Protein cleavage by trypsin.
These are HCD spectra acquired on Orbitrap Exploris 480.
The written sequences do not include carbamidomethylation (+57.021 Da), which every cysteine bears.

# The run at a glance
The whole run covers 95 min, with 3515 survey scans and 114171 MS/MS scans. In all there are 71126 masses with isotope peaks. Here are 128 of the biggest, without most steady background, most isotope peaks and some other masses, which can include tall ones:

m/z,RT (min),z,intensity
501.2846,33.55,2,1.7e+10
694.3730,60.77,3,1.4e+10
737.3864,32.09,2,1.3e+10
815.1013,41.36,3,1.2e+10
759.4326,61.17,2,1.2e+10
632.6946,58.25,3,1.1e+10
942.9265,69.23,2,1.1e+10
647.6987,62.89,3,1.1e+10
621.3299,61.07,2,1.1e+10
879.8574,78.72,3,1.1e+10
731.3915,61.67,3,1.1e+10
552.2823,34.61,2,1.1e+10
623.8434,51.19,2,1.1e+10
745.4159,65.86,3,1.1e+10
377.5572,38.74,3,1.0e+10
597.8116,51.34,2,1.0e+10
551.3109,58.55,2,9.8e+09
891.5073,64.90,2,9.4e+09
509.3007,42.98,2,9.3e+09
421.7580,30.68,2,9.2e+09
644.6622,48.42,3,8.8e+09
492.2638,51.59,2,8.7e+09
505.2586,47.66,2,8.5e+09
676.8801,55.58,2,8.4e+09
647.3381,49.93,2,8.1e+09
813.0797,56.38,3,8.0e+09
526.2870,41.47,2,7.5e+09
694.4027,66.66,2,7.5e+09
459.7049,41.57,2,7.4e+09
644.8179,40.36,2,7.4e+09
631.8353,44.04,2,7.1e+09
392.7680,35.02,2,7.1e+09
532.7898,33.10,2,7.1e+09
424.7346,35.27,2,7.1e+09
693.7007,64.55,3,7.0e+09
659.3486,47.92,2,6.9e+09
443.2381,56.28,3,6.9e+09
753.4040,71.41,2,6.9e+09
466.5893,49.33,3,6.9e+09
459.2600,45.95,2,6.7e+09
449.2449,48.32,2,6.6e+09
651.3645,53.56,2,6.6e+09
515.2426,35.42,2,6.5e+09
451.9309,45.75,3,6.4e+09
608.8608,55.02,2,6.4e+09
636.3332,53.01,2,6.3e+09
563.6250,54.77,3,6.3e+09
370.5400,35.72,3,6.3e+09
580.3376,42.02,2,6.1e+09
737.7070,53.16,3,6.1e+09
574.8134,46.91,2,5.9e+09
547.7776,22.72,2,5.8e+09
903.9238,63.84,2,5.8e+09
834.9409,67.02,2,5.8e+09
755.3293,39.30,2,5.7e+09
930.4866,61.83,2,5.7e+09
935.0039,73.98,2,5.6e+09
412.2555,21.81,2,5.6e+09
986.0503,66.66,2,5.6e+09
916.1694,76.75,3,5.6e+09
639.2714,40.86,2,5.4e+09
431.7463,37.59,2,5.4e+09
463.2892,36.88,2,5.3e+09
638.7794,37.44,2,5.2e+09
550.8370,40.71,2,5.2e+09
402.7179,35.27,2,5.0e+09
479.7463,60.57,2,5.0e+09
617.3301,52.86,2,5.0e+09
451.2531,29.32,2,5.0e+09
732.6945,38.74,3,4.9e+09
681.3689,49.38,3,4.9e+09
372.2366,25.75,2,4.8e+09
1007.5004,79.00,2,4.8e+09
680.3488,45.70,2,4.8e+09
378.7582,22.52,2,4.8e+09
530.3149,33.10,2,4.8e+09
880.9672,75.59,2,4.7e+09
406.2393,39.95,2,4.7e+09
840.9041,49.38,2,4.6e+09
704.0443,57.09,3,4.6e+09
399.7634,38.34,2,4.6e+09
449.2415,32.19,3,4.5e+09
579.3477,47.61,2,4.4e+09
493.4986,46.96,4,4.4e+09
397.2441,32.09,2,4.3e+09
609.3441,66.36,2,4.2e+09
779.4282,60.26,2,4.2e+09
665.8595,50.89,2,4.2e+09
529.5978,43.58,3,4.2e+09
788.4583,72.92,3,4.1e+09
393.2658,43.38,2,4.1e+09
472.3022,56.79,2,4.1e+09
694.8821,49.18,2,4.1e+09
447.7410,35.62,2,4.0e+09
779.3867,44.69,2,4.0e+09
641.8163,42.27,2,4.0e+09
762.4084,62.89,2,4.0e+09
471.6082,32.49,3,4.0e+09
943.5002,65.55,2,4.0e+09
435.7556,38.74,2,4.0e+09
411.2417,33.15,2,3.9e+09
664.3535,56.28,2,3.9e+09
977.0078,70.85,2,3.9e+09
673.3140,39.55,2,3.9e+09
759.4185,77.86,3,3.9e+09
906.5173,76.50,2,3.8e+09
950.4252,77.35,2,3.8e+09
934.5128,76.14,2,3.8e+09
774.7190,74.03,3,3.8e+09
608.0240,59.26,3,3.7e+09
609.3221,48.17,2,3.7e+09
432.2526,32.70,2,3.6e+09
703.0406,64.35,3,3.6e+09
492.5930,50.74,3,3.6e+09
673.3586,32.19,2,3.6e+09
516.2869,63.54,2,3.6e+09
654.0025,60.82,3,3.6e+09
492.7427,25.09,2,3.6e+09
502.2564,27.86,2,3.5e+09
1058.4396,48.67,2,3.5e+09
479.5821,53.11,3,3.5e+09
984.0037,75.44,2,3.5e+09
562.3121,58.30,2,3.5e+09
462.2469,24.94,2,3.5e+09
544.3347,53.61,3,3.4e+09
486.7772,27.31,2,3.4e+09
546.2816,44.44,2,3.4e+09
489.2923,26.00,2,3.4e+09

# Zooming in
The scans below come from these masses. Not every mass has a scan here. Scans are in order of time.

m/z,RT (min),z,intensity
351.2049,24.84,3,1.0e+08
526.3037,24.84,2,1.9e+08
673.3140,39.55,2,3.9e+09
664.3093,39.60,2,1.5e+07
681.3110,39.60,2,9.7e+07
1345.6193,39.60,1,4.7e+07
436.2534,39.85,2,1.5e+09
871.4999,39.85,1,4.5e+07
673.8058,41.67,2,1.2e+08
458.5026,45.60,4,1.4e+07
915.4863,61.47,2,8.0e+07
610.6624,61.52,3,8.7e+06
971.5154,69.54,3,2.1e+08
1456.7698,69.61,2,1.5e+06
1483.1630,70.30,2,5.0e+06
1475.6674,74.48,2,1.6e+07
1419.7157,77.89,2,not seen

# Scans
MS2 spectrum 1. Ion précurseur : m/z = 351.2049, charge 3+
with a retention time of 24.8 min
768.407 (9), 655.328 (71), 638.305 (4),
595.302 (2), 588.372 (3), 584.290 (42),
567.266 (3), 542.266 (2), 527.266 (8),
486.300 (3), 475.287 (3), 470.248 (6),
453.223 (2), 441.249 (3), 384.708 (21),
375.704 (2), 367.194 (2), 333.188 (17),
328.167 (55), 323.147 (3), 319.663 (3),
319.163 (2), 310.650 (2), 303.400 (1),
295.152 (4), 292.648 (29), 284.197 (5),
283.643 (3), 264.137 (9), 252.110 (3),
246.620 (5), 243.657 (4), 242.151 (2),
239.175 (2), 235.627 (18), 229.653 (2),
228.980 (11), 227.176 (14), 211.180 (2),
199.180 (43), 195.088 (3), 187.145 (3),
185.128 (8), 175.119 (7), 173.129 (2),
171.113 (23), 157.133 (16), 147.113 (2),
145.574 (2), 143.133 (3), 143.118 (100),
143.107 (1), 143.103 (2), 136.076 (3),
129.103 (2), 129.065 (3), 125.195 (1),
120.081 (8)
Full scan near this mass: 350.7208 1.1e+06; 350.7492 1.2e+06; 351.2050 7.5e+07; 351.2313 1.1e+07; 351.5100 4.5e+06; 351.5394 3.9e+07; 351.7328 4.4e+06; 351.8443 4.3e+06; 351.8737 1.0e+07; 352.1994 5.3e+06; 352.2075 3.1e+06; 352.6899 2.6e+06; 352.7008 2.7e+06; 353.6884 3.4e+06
Top candidate: GLILAGGHGTR
Confidence: near certain, 99%
Peak labels:
int. AG 129.065
a2 143.118
int. LA-CO 157.133
b2 171.113
y1 175.119
int. LA 185.128
int. GH 195.088
int. LI-CO 199.180
int. LI 227.176
y4^2+ 235.627
int. LAG 242.151
int. GGH 252.110
y5^2+ 264.137
y6-H2O^2+ 283.643
b3 284.197
y6^2+ 292.648
y7-H2O^2+ 319.163
int. AGGH 323.147
y7^2+ 328.167
y3 333.188
y8-H2O^2+ 375.704
y8^2+ 384.708
y9^2+ 441.249
y4-NH3 453.223
y4 470.248
y5 527.266
y6-NH3 567.266
y6 584.290
y7-NH3 638.305
y7 655.328
y8 768.407

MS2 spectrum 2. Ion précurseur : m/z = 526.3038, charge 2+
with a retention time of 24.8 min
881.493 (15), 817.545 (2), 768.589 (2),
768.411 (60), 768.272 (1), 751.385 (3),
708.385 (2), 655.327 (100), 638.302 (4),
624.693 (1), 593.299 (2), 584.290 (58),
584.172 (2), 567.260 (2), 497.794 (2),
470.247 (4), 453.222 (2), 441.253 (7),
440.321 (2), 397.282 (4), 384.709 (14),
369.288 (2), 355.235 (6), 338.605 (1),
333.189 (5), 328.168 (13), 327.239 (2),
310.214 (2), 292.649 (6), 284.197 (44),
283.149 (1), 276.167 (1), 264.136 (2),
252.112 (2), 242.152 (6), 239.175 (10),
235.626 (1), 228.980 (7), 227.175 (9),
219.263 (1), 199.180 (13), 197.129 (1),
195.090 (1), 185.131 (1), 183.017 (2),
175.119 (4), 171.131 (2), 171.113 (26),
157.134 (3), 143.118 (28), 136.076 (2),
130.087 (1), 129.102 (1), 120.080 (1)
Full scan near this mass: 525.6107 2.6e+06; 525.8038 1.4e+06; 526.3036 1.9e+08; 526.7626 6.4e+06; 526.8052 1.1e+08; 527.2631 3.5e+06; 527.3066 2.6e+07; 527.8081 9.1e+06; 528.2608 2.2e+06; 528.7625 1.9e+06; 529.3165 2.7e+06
Same neutral mass as scan 1, in a different charge state and at about the same time. Recurring here: scan 1's y5^2+, y6, y6^2+, y7, y7^2+, y8, y8^2+ and y9^2+.
Top candidate: GLILAGGHGTR
Confidence: near certain, 99%
Peak labels:
a2 143.118
b2 171.113
y1 175.119
int. GH 195.090
int. LI-CO 199.180
int. LI 227.175
int. LAG 242.152
y5^2+ 264.136
y2 276.167
b3 284.197
y6^2+ 292.649
y7^2+ 328.168
y3 333.189
int. ILAG 355.235
a4 369.288
y8^2+ 384.709
b4 397.282
y9^2+ 441.253
y4-NH3 453.222
y4 470.247
y10^2+ 497.794
y6-NH3 567.260
y6 584.290
y7-NH3 638.302
y7 655.327
y8-NH3 751.385
y8 768.411
y9 881.493

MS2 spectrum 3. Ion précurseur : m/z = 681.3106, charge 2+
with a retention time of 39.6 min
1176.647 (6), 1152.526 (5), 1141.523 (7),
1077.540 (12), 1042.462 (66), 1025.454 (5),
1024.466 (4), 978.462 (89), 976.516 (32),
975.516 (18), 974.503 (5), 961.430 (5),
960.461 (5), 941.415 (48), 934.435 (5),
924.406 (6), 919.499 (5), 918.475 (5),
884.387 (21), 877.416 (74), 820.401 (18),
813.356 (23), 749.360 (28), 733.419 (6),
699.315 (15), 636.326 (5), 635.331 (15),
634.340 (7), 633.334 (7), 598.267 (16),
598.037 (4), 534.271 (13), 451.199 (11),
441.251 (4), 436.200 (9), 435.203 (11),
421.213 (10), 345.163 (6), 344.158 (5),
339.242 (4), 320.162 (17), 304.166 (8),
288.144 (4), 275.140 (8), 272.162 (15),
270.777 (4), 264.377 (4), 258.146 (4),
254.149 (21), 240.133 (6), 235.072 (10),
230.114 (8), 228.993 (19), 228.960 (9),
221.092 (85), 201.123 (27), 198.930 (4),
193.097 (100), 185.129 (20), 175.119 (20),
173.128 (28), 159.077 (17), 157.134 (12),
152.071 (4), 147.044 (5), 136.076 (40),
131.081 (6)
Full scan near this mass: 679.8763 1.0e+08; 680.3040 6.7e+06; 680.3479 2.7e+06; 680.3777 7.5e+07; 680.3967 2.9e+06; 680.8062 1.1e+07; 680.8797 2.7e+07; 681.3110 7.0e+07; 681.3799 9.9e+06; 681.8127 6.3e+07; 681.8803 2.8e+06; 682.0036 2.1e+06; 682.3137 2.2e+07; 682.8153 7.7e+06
Top candidate: GYVTGANTFM[Oxidation]ER
Confidence: near certain, 99%
Peak labels:
int. TG-CO 131.081
imm(Y) 136.076
int. TG 159.077
int. VT-CO 173.128
y1 175.119
a2 193.097
int. VT 201.123
b2 221.092
int. TGA 230.114
int. VTG-H2O 240.133
int. VTG 258.146
y2 304.166
b3 320.162
int. TGAN 344.158
b4 421.213
y3 451.199
y4-CH4SO 534.271
y4 598.267
y5 699.315
y6-CH4SO 749.360
y6 813.356
y7-CH4SO 820.401
y8-CH4SO 877.416
y7 884.387
y8 941.415
y9-CH4SO 978.462
y9-H2O 1024.466
y9 1042.462
y10-CH4SO 1077.540
y10 1141.523

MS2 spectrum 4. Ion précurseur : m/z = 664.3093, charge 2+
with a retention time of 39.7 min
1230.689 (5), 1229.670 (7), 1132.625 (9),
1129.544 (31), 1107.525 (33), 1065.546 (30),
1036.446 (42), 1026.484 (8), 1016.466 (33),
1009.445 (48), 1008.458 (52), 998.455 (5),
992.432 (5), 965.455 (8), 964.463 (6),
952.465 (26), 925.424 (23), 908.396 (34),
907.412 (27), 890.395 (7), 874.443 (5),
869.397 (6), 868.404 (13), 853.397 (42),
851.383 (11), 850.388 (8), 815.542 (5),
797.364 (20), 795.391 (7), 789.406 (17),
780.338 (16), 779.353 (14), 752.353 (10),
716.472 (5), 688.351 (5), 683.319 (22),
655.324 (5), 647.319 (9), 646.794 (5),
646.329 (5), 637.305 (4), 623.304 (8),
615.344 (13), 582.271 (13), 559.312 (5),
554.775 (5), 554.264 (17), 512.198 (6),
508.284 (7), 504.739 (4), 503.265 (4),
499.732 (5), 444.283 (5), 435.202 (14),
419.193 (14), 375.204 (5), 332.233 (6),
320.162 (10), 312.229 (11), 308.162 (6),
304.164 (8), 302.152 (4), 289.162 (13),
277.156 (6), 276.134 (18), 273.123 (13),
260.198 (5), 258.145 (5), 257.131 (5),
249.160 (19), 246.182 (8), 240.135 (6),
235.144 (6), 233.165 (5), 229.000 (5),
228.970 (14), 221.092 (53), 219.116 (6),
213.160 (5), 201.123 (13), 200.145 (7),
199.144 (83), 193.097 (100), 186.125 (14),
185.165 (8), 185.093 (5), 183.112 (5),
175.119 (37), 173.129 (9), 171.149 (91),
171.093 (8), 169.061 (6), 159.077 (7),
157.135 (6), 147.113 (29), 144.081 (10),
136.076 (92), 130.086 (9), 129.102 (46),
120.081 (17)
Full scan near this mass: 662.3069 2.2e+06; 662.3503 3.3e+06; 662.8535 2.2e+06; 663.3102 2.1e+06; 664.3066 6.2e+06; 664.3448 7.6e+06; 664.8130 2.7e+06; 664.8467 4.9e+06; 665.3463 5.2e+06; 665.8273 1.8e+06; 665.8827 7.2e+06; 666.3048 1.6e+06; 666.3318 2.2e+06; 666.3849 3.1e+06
Relative to scan 3, this peptide measures about 34.00 Da lighter. Shared peaks include that scan's b2, b3, y1 and y2. Moved by the same mass: that scan's y9 to 1008.458, y10 to 1107.525.
Top candidate: GYVT[Dehydrated]GANTFMER
Confidence: very likely, 90%
Peak labels:
imm(F) 120.081
imm(Y) 136.076
y1 175.119
a2 193.097
b2 221.092
int. VT[Dehydrated]G 240.135
b3-H2O 302.152
y2 304.164
b3 320.162
y3 435.202
y9^2+ 504.739
y10^2+ 554.264
y4 582.271
y5 683.319
y6-H2O 779.353
y6-NH3 780.338
y6 797.364
y7-H2O 850.388
y7-NH3 851.383
y7 868.404
y8-H2O 907.412
y8-NH3 908.396
y8 925.424
y9 1008.458
y10 1107.525

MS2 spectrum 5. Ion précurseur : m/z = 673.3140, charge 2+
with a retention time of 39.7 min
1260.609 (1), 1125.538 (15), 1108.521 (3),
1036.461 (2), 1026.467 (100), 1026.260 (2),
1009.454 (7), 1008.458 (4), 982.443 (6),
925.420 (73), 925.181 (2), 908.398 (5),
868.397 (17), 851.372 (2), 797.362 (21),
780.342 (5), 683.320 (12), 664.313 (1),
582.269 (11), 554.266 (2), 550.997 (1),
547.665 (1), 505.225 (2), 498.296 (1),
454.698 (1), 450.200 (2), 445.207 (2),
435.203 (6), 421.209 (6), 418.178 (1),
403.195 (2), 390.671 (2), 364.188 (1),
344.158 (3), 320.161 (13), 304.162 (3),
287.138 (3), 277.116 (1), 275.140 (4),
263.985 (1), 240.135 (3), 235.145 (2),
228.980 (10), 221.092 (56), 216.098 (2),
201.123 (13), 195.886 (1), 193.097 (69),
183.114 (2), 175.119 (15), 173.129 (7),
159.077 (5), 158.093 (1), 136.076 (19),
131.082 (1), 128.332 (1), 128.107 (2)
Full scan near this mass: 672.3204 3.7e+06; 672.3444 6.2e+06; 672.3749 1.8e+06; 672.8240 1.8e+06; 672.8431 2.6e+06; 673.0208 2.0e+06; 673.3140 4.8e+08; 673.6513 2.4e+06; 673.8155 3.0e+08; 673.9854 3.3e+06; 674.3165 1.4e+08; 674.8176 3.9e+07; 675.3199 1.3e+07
Relative to scan 3, this peptide measures about 15.99 Da lighter. Shared peaks include scan 3's b2, b3, b4, y1 and y2. Shifted by that mass: scan 3's y3 to 435.203, y4 to 582.269, y5 to 683.320, y6 to 797.362, y7 to 868.397.
Top candidate: GYVTGANTFMER
Confidence: near certain, 99%
Peak labels:
int. TG-CO 131.082
imm(Y) 136.076
y1-NH3 158.093
int. TG 159.077
int. VT-CO 173.129
y1 175.119
int. VT-H2O 183.114
a2 193.097
int. VT 201.123
int. NT 216.098
b2 221.092
y2-NH3 287.138
y2 304.162
b3 320.161
int. TGAN 344.158
int. YVT 364.188
y6-NH3^2+ 390.671
b4-H2O 403.195
y3-NH3 418.178
b4 421.209
y3 435.203
y8-NH3^2+ 454.698
y9-NH3^2+ 505.225
y10-H2O^2+ 554.266
y4 582.269
p-H2O^2+ 664.313
y5 683.320
y6-NH3 780.342
y6 797.362
y7-NH3 851.372
y7 868.397
y8-NH3 908.398
y8 925.420
y9-H2O 1008.458
y9 1026.467
y10-NH3 1108.521
y10 1125.538

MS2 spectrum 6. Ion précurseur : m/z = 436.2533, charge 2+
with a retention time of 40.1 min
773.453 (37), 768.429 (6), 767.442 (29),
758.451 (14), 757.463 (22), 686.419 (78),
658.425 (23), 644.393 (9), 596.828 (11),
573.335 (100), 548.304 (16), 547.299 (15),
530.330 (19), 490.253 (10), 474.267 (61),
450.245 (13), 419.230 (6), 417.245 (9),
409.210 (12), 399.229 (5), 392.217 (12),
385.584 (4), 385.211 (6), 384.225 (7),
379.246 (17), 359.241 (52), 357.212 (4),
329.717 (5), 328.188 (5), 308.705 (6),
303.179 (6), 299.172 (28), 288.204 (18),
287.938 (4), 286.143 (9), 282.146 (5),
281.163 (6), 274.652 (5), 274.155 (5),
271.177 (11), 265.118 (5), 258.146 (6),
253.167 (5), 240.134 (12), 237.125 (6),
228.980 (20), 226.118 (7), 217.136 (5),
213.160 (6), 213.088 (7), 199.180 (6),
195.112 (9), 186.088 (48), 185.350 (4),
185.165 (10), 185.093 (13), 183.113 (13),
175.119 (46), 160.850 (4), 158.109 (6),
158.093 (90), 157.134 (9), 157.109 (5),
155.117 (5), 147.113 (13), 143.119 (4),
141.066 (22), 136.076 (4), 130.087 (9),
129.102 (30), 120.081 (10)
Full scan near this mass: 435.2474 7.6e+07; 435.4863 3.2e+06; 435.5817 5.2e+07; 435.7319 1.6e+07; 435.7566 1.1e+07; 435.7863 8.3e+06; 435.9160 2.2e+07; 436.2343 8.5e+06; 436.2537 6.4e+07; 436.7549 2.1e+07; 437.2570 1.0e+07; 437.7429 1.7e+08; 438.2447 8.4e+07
Top candidate: NALVDALR
Confidence: near certain, 99%
Peak labels:
y1-H2O 157.109
a2 158.093
y1 175.119
int. LV-CO 185.165
b2 186.088
int. LV 213.160
a3 271.177
b3-H2O 281.163
b3-NH3 282.146
int. VDA 286.143
y2 288.204
b3 299.172
int. LVD 328.188
y3 359.241
y4 474.267
y5 573.335
y6 686.419
y7 757.463

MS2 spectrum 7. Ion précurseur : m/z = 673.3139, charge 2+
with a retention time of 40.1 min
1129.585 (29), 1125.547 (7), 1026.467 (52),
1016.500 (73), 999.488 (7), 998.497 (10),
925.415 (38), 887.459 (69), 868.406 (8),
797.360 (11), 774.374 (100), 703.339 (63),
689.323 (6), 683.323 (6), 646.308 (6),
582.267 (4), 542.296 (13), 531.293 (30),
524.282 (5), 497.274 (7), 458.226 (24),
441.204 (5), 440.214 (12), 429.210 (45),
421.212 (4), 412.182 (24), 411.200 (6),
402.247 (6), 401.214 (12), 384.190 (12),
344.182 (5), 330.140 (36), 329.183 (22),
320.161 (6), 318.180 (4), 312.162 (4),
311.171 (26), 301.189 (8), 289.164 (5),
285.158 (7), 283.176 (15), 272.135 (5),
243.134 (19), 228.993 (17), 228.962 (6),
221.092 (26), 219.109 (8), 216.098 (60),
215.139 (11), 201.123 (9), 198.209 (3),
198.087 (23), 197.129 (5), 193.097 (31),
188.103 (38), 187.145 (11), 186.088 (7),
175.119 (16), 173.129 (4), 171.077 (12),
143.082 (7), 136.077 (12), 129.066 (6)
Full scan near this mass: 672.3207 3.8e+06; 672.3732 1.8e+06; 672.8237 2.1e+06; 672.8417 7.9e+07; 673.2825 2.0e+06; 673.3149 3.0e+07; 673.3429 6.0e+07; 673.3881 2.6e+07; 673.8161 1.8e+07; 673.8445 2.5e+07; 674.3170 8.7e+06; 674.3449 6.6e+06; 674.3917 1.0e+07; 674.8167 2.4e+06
The same precursor as scan 5 and at about the same time. The peaks in common include scan 5's y1, y4, y5, y6, y7, y8, y9 and y10.
Top candidate: GYVTGANTFMER
Confidence: near certain, 99%
Peak labels:
imm(Y) 136.077
y1 175.119
a2 193.097
b2 221.092
b3 320.161
b4 421.212
y4 582.267
y5 683.323
y6 797.360
y7 868.406
y8 925.415
y9 1026.467
y10 1125.547

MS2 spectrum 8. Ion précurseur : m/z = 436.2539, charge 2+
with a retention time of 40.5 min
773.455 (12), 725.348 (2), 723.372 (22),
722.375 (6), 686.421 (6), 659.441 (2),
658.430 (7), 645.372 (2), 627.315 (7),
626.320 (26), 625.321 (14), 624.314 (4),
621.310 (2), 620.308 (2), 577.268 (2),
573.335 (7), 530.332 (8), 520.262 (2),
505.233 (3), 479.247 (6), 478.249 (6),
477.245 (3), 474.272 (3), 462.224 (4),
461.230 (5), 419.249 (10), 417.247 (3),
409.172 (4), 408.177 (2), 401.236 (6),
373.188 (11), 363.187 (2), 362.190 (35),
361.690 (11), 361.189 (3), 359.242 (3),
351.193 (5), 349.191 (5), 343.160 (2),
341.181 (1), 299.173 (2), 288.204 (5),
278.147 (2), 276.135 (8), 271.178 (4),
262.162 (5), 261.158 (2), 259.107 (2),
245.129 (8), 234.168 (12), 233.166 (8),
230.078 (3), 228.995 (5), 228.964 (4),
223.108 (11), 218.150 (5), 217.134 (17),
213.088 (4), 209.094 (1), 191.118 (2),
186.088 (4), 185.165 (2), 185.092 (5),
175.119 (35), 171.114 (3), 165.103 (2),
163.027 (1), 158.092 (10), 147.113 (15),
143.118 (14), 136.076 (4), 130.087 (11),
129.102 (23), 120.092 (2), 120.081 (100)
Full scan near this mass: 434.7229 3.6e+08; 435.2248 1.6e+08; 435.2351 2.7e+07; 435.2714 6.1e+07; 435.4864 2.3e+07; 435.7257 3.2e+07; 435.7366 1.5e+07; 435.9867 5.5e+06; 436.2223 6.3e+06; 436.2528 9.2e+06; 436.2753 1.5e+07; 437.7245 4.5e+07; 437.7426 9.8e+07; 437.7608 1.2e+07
Same precursor as scan 6 and at about the same time. Shared peaks include scan 6's b2, b3, y1, y2, y3, y4, y5 and y6.
Top candidate: NALVDALR
Confidence: very likely, 90%
Peak labels:
a2 158.092
y1 175.119
b2 186.088
a3 271.178
y2 288.204
b3 299.173
y3 359.242
y4 474.272
y5 573.335
y6 686.421

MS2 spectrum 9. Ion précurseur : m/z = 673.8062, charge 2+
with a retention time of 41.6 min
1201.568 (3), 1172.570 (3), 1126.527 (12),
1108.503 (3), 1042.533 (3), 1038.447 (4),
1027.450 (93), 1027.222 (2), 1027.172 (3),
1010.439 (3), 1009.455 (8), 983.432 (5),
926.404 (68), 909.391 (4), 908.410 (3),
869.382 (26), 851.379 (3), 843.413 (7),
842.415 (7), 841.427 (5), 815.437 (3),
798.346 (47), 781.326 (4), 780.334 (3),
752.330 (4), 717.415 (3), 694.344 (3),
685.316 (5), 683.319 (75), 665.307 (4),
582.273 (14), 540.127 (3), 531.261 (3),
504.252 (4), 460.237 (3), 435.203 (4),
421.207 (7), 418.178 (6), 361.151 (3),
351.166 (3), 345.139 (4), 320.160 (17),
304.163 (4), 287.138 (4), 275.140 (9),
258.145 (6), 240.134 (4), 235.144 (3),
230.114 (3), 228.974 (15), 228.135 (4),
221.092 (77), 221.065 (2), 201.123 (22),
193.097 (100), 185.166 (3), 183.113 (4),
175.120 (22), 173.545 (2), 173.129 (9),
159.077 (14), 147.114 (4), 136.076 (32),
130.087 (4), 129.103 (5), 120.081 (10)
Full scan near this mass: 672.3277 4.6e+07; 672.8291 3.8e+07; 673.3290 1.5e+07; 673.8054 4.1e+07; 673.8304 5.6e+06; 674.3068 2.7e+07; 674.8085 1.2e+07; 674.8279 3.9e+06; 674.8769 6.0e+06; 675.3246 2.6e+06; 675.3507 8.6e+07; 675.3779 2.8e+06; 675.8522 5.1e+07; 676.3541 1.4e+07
Relative to scan 5, the neutral mass is about 0.98 Da heavier. Shared peaks include that scan's b2, b3, b4, y1, y2, y3, y4 and y5. Moved by the same mass: scan 5's y6 to 798.346, y7 to 869.382, y8 to 926.404, y9 to 1027.450, y10 to 1126.527.
Top candidate: GYVTGAN[Deamidated]TFMER
Confidence: near certain, 99%
Peak labels:
imm(F) 120.081
imm(Y) 136.076
int. TG 159.077
int. VT-CO 173.129
y1 175.120
int. VT-H2O 183.113
a2 193.097
int. VT 201.123
b2 221.092
int. TGA 230.114
int. VTG-H2O 240.134
int. VTG 258.145
y2-NH3 287.138
y2 304.163
b3 320.160
int. TGAN[Deamidated] 345.139
y3-NH3 418.178
b4 421.207
y3 435.203
b6-H2O 531.261
y4 582.273
y5-H2O 665.307
y5 683.319
y6-H2O 780.334
y6-NH3 781.326
y6 798.346
y7-H2O 851.379
y7 869.382
y8 926.404
y9 1027.450
y10-H2O 1108.503
y10 1126.527

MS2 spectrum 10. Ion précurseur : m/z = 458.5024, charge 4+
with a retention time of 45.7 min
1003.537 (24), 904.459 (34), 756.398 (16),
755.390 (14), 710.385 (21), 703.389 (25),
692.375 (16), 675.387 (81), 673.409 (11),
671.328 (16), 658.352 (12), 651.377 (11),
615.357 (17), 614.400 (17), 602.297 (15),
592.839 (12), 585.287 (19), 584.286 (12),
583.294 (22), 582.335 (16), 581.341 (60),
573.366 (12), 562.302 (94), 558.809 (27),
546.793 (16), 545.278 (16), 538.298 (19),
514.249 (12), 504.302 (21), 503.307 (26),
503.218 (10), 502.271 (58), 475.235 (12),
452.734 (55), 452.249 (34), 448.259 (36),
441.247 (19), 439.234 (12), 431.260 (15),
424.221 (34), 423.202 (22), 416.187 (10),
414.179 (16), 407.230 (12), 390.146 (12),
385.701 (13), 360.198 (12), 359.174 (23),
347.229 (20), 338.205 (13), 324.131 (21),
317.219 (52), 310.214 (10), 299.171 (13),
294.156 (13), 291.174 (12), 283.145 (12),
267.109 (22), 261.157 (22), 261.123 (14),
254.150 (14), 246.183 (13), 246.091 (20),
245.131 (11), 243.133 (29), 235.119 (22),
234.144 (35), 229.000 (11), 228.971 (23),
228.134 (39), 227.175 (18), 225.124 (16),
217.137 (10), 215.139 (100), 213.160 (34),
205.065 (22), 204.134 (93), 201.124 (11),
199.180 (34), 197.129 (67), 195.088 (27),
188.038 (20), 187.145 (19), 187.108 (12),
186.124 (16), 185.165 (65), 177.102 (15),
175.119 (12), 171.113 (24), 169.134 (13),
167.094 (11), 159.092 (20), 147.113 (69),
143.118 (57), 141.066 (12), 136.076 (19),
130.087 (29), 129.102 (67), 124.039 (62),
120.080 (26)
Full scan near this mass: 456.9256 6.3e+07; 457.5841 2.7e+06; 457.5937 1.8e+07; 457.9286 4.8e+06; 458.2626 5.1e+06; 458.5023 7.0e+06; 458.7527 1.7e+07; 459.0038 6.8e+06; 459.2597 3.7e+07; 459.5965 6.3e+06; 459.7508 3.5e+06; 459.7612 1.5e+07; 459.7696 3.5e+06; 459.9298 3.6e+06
Top candidate: ANAVVFGPGLGLEEETVK with an M+1 precursor
Confidence: long shot, 25%
Peak labels:
imm(F) 120.080
y1-H2O 129.102
y1-NH3 130.087
y1 147.113
y2 246.183
y5-H2O^2+ 294.156
y3 347.229
y6-NH3^2+ 359.174
y7^2+ 424.221
y8^2+ 452.734
b8 756.398
y8 904.459

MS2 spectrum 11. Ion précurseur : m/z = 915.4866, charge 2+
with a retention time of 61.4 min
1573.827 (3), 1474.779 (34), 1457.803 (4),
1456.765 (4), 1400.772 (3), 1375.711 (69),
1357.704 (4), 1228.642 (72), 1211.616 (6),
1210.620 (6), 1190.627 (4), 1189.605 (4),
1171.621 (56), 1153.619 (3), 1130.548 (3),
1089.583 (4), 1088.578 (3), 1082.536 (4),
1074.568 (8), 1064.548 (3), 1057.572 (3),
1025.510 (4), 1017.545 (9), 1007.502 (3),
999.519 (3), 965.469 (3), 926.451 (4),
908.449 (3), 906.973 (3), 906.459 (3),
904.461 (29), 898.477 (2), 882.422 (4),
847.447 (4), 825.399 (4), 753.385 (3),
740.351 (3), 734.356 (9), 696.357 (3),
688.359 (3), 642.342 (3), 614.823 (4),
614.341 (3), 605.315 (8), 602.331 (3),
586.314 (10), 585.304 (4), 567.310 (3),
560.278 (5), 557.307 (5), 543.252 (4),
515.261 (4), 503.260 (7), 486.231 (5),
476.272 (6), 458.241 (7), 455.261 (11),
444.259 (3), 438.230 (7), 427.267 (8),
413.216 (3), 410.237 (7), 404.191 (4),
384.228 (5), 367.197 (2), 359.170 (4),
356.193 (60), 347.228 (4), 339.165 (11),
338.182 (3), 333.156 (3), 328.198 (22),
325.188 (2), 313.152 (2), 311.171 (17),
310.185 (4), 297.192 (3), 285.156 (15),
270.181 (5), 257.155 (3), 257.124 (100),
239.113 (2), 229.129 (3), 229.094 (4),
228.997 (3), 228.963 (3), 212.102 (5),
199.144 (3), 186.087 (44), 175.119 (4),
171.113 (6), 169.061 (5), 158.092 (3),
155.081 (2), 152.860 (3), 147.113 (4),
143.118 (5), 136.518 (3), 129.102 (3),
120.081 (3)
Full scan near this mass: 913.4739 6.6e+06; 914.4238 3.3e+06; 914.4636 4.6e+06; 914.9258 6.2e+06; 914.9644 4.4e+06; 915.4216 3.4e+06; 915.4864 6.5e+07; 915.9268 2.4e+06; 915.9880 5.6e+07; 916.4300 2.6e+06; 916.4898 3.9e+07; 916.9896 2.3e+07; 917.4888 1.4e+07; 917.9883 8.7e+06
Top candidate: ANAVVFGPGLGLEEETVK
Confidence: near certain, 99%
Peak labels:
imm(F) 120.081
y1-H2O 129.102
int. AV-CO 143.118
y1 147.113
int. GP 155.081
a2 158.092
b2-NH3 169.061
int. AV 171.113
b2 186.087
int. VV 199.144
int. GPG 212.102
a3 229.129
b3-H2O 239.113
b3 257.124
int. AVV 270.181
int. NAV 285.156
int. GPGL 325.188
a4 328.198
b4-H2O 338.182
b4-NH3 339.165
y3 347.228
b4 356.193
int. FGPG 359.170
a5 427.267
b5-NH3 438.230
b5 455.261
y4 476.272
int. PGLGLE 567.310
b6-NH3 585.304
y11^2+ 586.314
b6 602.331
y5 605.315
y12^2+ 614.823
y13^2+ 688.359
y6 734.356
y7 847.447
y8 904.461
p-NH3^2+ 906.973
y9 1017.545
y10 1074.568
y11-H2O 1153.619
y11 1171.621
y12-NH3 1211.616
y12 1228.642
y13-H2O 1357.704
y13 1375.711
y14-H2O 1456.765
y14 1474.779

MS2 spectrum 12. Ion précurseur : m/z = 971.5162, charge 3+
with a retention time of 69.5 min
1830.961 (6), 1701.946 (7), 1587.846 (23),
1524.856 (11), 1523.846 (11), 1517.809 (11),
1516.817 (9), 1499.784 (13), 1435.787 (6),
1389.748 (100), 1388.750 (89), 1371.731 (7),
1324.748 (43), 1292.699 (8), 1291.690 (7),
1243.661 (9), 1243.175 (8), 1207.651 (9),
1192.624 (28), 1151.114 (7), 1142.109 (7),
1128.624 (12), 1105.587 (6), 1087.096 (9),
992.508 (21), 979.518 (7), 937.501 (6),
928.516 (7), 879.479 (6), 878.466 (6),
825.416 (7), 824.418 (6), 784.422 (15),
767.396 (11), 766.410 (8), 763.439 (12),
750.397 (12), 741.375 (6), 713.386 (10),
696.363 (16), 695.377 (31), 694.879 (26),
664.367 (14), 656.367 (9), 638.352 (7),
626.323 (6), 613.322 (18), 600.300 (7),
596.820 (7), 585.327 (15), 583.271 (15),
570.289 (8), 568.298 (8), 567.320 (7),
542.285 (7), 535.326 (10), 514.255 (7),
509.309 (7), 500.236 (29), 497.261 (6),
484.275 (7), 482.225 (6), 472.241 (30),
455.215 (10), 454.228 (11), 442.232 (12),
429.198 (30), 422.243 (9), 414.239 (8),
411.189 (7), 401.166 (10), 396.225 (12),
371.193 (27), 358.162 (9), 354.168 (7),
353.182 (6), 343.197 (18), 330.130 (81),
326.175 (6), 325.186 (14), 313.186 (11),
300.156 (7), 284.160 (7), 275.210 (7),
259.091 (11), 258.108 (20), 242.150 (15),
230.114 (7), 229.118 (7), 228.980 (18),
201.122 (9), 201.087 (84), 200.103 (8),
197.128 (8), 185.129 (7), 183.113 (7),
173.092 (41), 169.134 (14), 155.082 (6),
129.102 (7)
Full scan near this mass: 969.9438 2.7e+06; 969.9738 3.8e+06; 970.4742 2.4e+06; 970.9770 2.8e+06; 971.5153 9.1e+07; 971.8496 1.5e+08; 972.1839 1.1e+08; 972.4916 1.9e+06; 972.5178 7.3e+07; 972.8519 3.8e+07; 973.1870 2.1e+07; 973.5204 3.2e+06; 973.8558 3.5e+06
Top candidate: AEEVALQTIQEIAQPISIN[Deamidated]DVELMKK with an M+1 precursor
Confidence: likely, 65%
Other candidates: AEEVALQTIQEIAQ[Deamidated]PISINDVELMKK with an M+1 precursor (long shot, 15%); AEEVALQTIQ[Deamidated]EIAQPISINDVELMKK with an M+1 precursor (long shot, 10%)
Peak labels for the leading candidate:
y1-H2O 129.102
a2 173.092
b2 201.087
y2 275.210
int. EVA 300.156
int. ALQ 313.186
int. LQT-H2O 325.186
b3 330.130
int. LQT 343.197
int. IQE-H2O 353.182
int. EEV 358.162
int. IQE 371.193
b4-H2O 411.189
b4 429.198
int. QEIA 442.232
a5 472.241
b5-H2O 482.225
int. IQEI 484.275
b5 500.236
a6 585.327
b6 613.322
a7 713.386
b7 741.375
b8-H2O 824.418
b8-H2O isotope 825.416
b9-H2O 937.501
y23^2+ 1291.690

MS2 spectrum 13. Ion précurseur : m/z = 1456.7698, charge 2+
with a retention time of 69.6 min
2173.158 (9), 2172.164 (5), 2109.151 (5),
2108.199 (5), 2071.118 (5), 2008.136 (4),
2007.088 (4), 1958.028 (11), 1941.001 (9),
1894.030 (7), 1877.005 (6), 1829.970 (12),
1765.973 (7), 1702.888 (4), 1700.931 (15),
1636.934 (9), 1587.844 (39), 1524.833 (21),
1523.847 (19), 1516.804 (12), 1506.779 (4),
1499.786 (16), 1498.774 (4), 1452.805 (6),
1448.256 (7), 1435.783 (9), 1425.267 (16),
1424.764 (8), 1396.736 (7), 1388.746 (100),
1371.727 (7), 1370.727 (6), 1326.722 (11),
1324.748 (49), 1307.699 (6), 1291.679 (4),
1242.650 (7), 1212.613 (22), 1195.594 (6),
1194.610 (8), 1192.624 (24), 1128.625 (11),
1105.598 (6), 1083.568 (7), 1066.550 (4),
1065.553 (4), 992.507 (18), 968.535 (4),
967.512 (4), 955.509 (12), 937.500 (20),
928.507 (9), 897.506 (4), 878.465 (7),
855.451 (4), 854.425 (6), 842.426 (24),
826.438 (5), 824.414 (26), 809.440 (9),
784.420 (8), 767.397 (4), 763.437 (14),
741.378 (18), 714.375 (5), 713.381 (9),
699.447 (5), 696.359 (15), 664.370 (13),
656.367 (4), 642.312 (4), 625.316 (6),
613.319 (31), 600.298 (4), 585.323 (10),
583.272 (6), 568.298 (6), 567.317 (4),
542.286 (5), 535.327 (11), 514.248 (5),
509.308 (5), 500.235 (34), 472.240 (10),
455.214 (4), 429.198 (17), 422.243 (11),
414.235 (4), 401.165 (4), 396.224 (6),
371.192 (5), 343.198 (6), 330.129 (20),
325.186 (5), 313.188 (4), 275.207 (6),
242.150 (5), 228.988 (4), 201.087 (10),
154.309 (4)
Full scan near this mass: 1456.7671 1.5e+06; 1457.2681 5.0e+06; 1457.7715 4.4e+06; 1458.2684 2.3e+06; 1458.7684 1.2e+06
Top candidate: AEEVALQTIQEIAQPISIN[Deamidated]DVELMKK with an M+1 precursor
Confidence: very likely, 90%
Peak labels:
b2 201.087
y2 275.207
int. ALQ 313.188
int. LQT-H2O 325.186
b3 330.129
int. LQT 343.198
int. IQE 371.192
int. ALQT 414.235
b4 429.198
a5 472.240
b5 500.235
a6 585.323
b6 613.319
a7 713.381
b7 741.378
b8-H2O 824.414
b8 842.426
b9-H2O 937.500
b9 955.509
b10-H2O 1065.553
b10-NH3 1066.550
b10 1083.568
b11-H2O 1194.610
b11-NH3 1195.594
b11 1212.613
y12-NH3 1370.727
y12-NH3 isotope 1371.727
b13 1396.736
y13-NH3 1498.774
y13-NH3 isotope 1499.786
b14-H2O 1506.779

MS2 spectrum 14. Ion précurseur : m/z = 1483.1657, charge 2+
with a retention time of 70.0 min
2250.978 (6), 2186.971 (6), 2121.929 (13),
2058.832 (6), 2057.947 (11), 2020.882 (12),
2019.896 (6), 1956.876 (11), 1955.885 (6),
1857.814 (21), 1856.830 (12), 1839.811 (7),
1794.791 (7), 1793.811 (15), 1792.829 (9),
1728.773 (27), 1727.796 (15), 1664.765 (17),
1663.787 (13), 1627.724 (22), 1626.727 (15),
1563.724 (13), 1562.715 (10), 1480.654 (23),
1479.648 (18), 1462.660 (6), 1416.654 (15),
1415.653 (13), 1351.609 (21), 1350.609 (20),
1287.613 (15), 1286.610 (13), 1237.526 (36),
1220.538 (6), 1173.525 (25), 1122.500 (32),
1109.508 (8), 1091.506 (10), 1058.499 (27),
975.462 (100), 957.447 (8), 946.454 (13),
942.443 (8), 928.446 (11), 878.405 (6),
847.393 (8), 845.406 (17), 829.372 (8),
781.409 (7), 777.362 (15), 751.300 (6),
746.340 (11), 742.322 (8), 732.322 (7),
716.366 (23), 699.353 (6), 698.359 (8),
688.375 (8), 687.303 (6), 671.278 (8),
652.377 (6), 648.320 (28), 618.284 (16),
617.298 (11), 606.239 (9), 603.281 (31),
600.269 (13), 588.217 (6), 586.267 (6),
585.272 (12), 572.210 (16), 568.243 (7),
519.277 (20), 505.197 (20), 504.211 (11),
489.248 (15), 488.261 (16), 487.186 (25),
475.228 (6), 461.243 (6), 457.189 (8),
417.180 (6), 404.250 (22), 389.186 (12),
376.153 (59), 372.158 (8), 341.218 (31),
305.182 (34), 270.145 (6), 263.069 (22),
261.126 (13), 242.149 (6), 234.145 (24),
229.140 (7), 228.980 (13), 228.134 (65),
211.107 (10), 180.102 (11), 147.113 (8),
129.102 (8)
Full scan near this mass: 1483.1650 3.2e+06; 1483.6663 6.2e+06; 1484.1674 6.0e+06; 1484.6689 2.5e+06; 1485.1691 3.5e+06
Top candidate: VQIM[Oxidation]DLETYETFEIDM[Oxidation]PTEEDVASK
Confidence: near certain, 99%
Peak labels:
y1-H2O 129.102
y1 147.113
b2-NH3 211.107
b2 228.134
y2 234.145
int. QI 242.149
int. IM[Oxidation] 261.126
int. M[Oxidation]D 263.069
y3 305.182
b3 341.218
int. IM[Oxidation]D 376.153
int. QIM[Oxidation] 389.186
y4 404.250
int. PTEE 457.189
int. QIM[Oxidation]D 504.211
int. M[Oxidation]DLE 505.197
y5 519.277
b5-H2O 585.272
b5 603.281
y6 648.320
b6-H2O 698.359
b6 716.366
y7 777.362
b7-CH4SO 781.409
b7 845.406
y8 878.405
b8-H2O 928.446
b8 946.454
y9-H2O 957.447
y9 975.462
y10-CH4SO 1058.499
b9-H2O 1091.506
b9 1109.508
y10 1122.500
y20-NH3^2+ 1173.525
b10-H2O 1220.538
y11 1237.526
y12-CH4SO 1286.610
y12-CH4SO isotope 1287.613
y12 1350.609
y12 isotope 1351.609
y13-CH4SO 1415.653
y13-CH4SO isotope 1416.654
y13 1479.648
y13 isotope 1480.654
y14-CH4SO 1562.715
y14-CH4SO isotope 1563.724
y14 1626.727
y14 isotope 1627.724
y17-CH4SO 1955.885
y17-CH4SO isotope 1956.876

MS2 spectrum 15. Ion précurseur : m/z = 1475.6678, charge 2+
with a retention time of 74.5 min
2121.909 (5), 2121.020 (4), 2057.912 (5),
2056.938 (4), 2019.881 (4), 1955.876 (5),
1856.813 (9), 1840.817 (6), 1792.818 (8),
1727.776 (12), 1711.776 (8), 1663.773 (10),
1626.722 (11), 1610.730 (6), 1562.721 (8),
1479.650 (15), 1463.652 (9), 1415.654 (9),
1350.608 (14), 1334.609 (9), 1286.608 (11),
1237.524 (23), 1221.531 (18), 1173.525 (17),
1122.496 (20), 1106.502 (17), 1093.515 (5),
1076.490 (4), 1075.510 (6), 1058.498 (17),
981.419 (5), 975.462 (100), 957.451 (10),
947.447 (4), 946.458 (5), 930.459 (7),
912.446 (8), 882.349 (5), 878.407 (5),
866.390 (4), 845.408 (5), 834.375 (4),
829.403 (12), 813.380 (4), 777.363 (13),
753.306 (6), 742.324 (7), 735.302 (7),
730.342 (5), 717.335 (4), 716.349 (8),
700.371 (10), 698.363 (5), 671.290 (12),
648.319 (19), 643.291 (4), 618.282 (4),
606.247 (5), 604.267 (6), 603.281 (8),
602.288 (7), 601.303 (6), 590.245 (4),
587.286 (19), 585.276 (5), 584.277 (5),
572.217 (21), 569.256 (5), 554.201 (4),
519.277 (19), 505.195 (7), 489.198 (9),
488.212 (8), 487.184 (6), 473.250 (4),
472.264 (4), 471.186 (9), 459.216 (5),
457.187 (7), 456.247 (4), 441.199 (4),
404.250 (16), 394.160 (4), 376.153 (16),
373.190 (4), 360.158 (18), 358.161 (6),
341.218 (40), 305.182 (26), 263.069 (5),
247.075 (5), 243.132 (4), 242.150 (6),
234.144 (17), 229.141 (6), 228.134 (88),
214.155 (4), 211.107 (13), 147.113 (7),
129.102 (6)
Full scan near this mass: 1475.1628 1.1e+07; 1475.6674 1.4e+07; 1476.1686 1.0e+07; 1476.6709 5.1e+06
Top candidate: VQIMDLETYETFEIDM[Oxidation]PTEEDVASK with an M+1 precursor
Confidence: near certain, 99%
Peak labels:
y1-H2O 129.102
y1 147.113
b2-NH3 211.107
int. QI-CO 214.155
b2 228.134
y2 234.144
int. QI 242.150
int. LE 243.132
int. MD 247.075
int. DM[Oxidation] 263.069
y3 305.182
b3 341.218
int. DLE 358.161
int. IMD 360.158
int. QIM 373.190
int. IDM[Oxidation] 376.153
int. ETY 394.160
y4 404.250
b4 472.264
int. MDLE 489.198
int. EIDM[Oxidation] 505.195
y5 519.277
int. PTEED 572.217
b5 587.286
y6 648.319
int. PTEEDV 671.290
b6 700.371
y7 777.363
y8 878.407
b8-H2O 912.446
b8 930.459
y9-H2O 957.451
y9 975.462
y10-CH4SO 1058.498
b9-H2O 1075.510
b9-NH3 1076.490
b9 1093.515
y10 1122.496
y11-CH4SO 1173.525
y11 1237.524
y12-CH4SO 1286.608
y12 1350.608
y13-CH4SO 1415.654
y13 1479.650
y14-CH4SO 1562.721
y14 1626.722
y15-CH4SO 1663.773
y15 1727.776
y16-CH4SO 1792.818
y16 1856.813
y17-CH4SO 1955.876
y17 2019.881

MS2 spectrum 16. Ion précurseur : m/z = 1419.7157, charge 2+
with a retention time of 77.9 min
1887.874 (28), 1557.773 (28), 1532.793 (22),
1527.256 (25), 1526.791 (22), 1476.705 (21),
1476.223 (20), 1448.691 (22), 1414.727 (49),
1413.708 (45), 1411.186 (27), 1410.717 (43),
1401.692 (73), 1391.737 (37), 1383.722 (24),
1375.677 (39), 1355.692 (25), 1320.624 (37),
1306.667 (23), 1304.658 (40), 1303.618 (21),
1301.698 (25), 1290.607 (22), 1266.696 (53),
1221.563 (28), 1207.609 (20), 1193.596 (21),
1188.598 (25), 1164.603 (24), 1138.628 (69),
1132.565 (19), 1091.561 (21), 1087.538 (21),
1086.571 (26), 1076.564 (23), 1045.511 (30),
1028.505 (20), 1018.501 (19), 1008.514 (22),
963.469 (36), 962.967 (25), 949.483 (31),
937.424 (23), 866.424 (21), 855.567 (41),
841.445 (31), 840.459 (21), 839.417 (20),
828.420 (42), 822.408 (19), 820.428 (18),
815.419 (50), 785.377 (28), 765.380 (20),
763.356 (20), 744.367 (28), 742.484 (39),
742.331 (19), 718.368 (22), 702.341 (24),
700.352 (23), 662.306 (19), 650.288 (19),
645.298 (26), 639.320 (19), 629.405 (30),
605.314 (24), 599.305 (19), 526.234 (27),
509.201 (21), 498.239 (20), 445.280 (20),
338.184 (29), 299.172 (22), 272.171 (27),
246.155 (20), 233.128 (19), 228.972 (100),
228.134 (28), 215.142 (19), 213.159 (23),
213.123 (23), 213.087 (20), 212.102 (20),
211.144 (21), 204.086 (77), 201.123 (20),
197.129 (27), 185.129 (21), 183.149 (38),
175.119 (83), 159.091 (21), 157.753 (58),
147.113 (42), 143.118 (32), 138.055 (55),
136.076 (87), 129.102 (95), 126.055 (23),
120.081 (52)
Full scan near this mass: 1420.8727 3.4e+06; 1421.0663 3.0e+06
Top candidate: unidentified

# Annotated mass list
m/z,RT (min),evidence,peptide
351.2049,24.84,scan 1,GLILAGGHGTR
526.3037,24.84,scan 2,GLILAGGHGTR
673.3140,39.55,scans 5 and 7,GYVTGANTFMER
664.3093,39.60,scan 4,GYVT[Dehydrated]GANTFMER
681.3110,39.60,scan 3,GYVTGANTFM[Oxidation]ER
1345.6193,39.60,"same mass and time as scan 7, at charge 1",GYVTGANTFMER
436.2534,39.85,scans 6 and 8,NALVDALR
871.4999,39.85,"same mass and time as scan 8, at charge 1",NALVDALR
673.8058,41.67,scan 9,GYVTGAN[Deamidated]TFMER
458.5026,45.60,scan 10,ANAVVFGPGLGLEEETVK with an M+1 precursor (only a guess)
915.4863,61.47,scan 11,ANAVVFGPGLGLEEETVK
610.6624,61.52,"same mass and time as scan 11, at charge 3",ANAVVFGPGLGLEEETVK
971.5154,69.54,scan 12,AEEVALQTIQEIAQPISIN[Deamidated]DVELMKK with an M+1 precursor (uncertain)
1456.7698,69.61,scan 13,AEEVALQTIQEIAQPISIN[Deamidated]DVELMKK with an M+1 precursor
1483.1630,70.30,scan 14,VQIM[Oxidation]DLETYETFEIDM[Oxidation]PTEEDVASK
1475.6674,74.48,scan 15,VQIMDLETYETFEIDM[Oxidation]PTEEDVASK with an M+1 precursor
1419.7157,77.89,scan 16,not assigned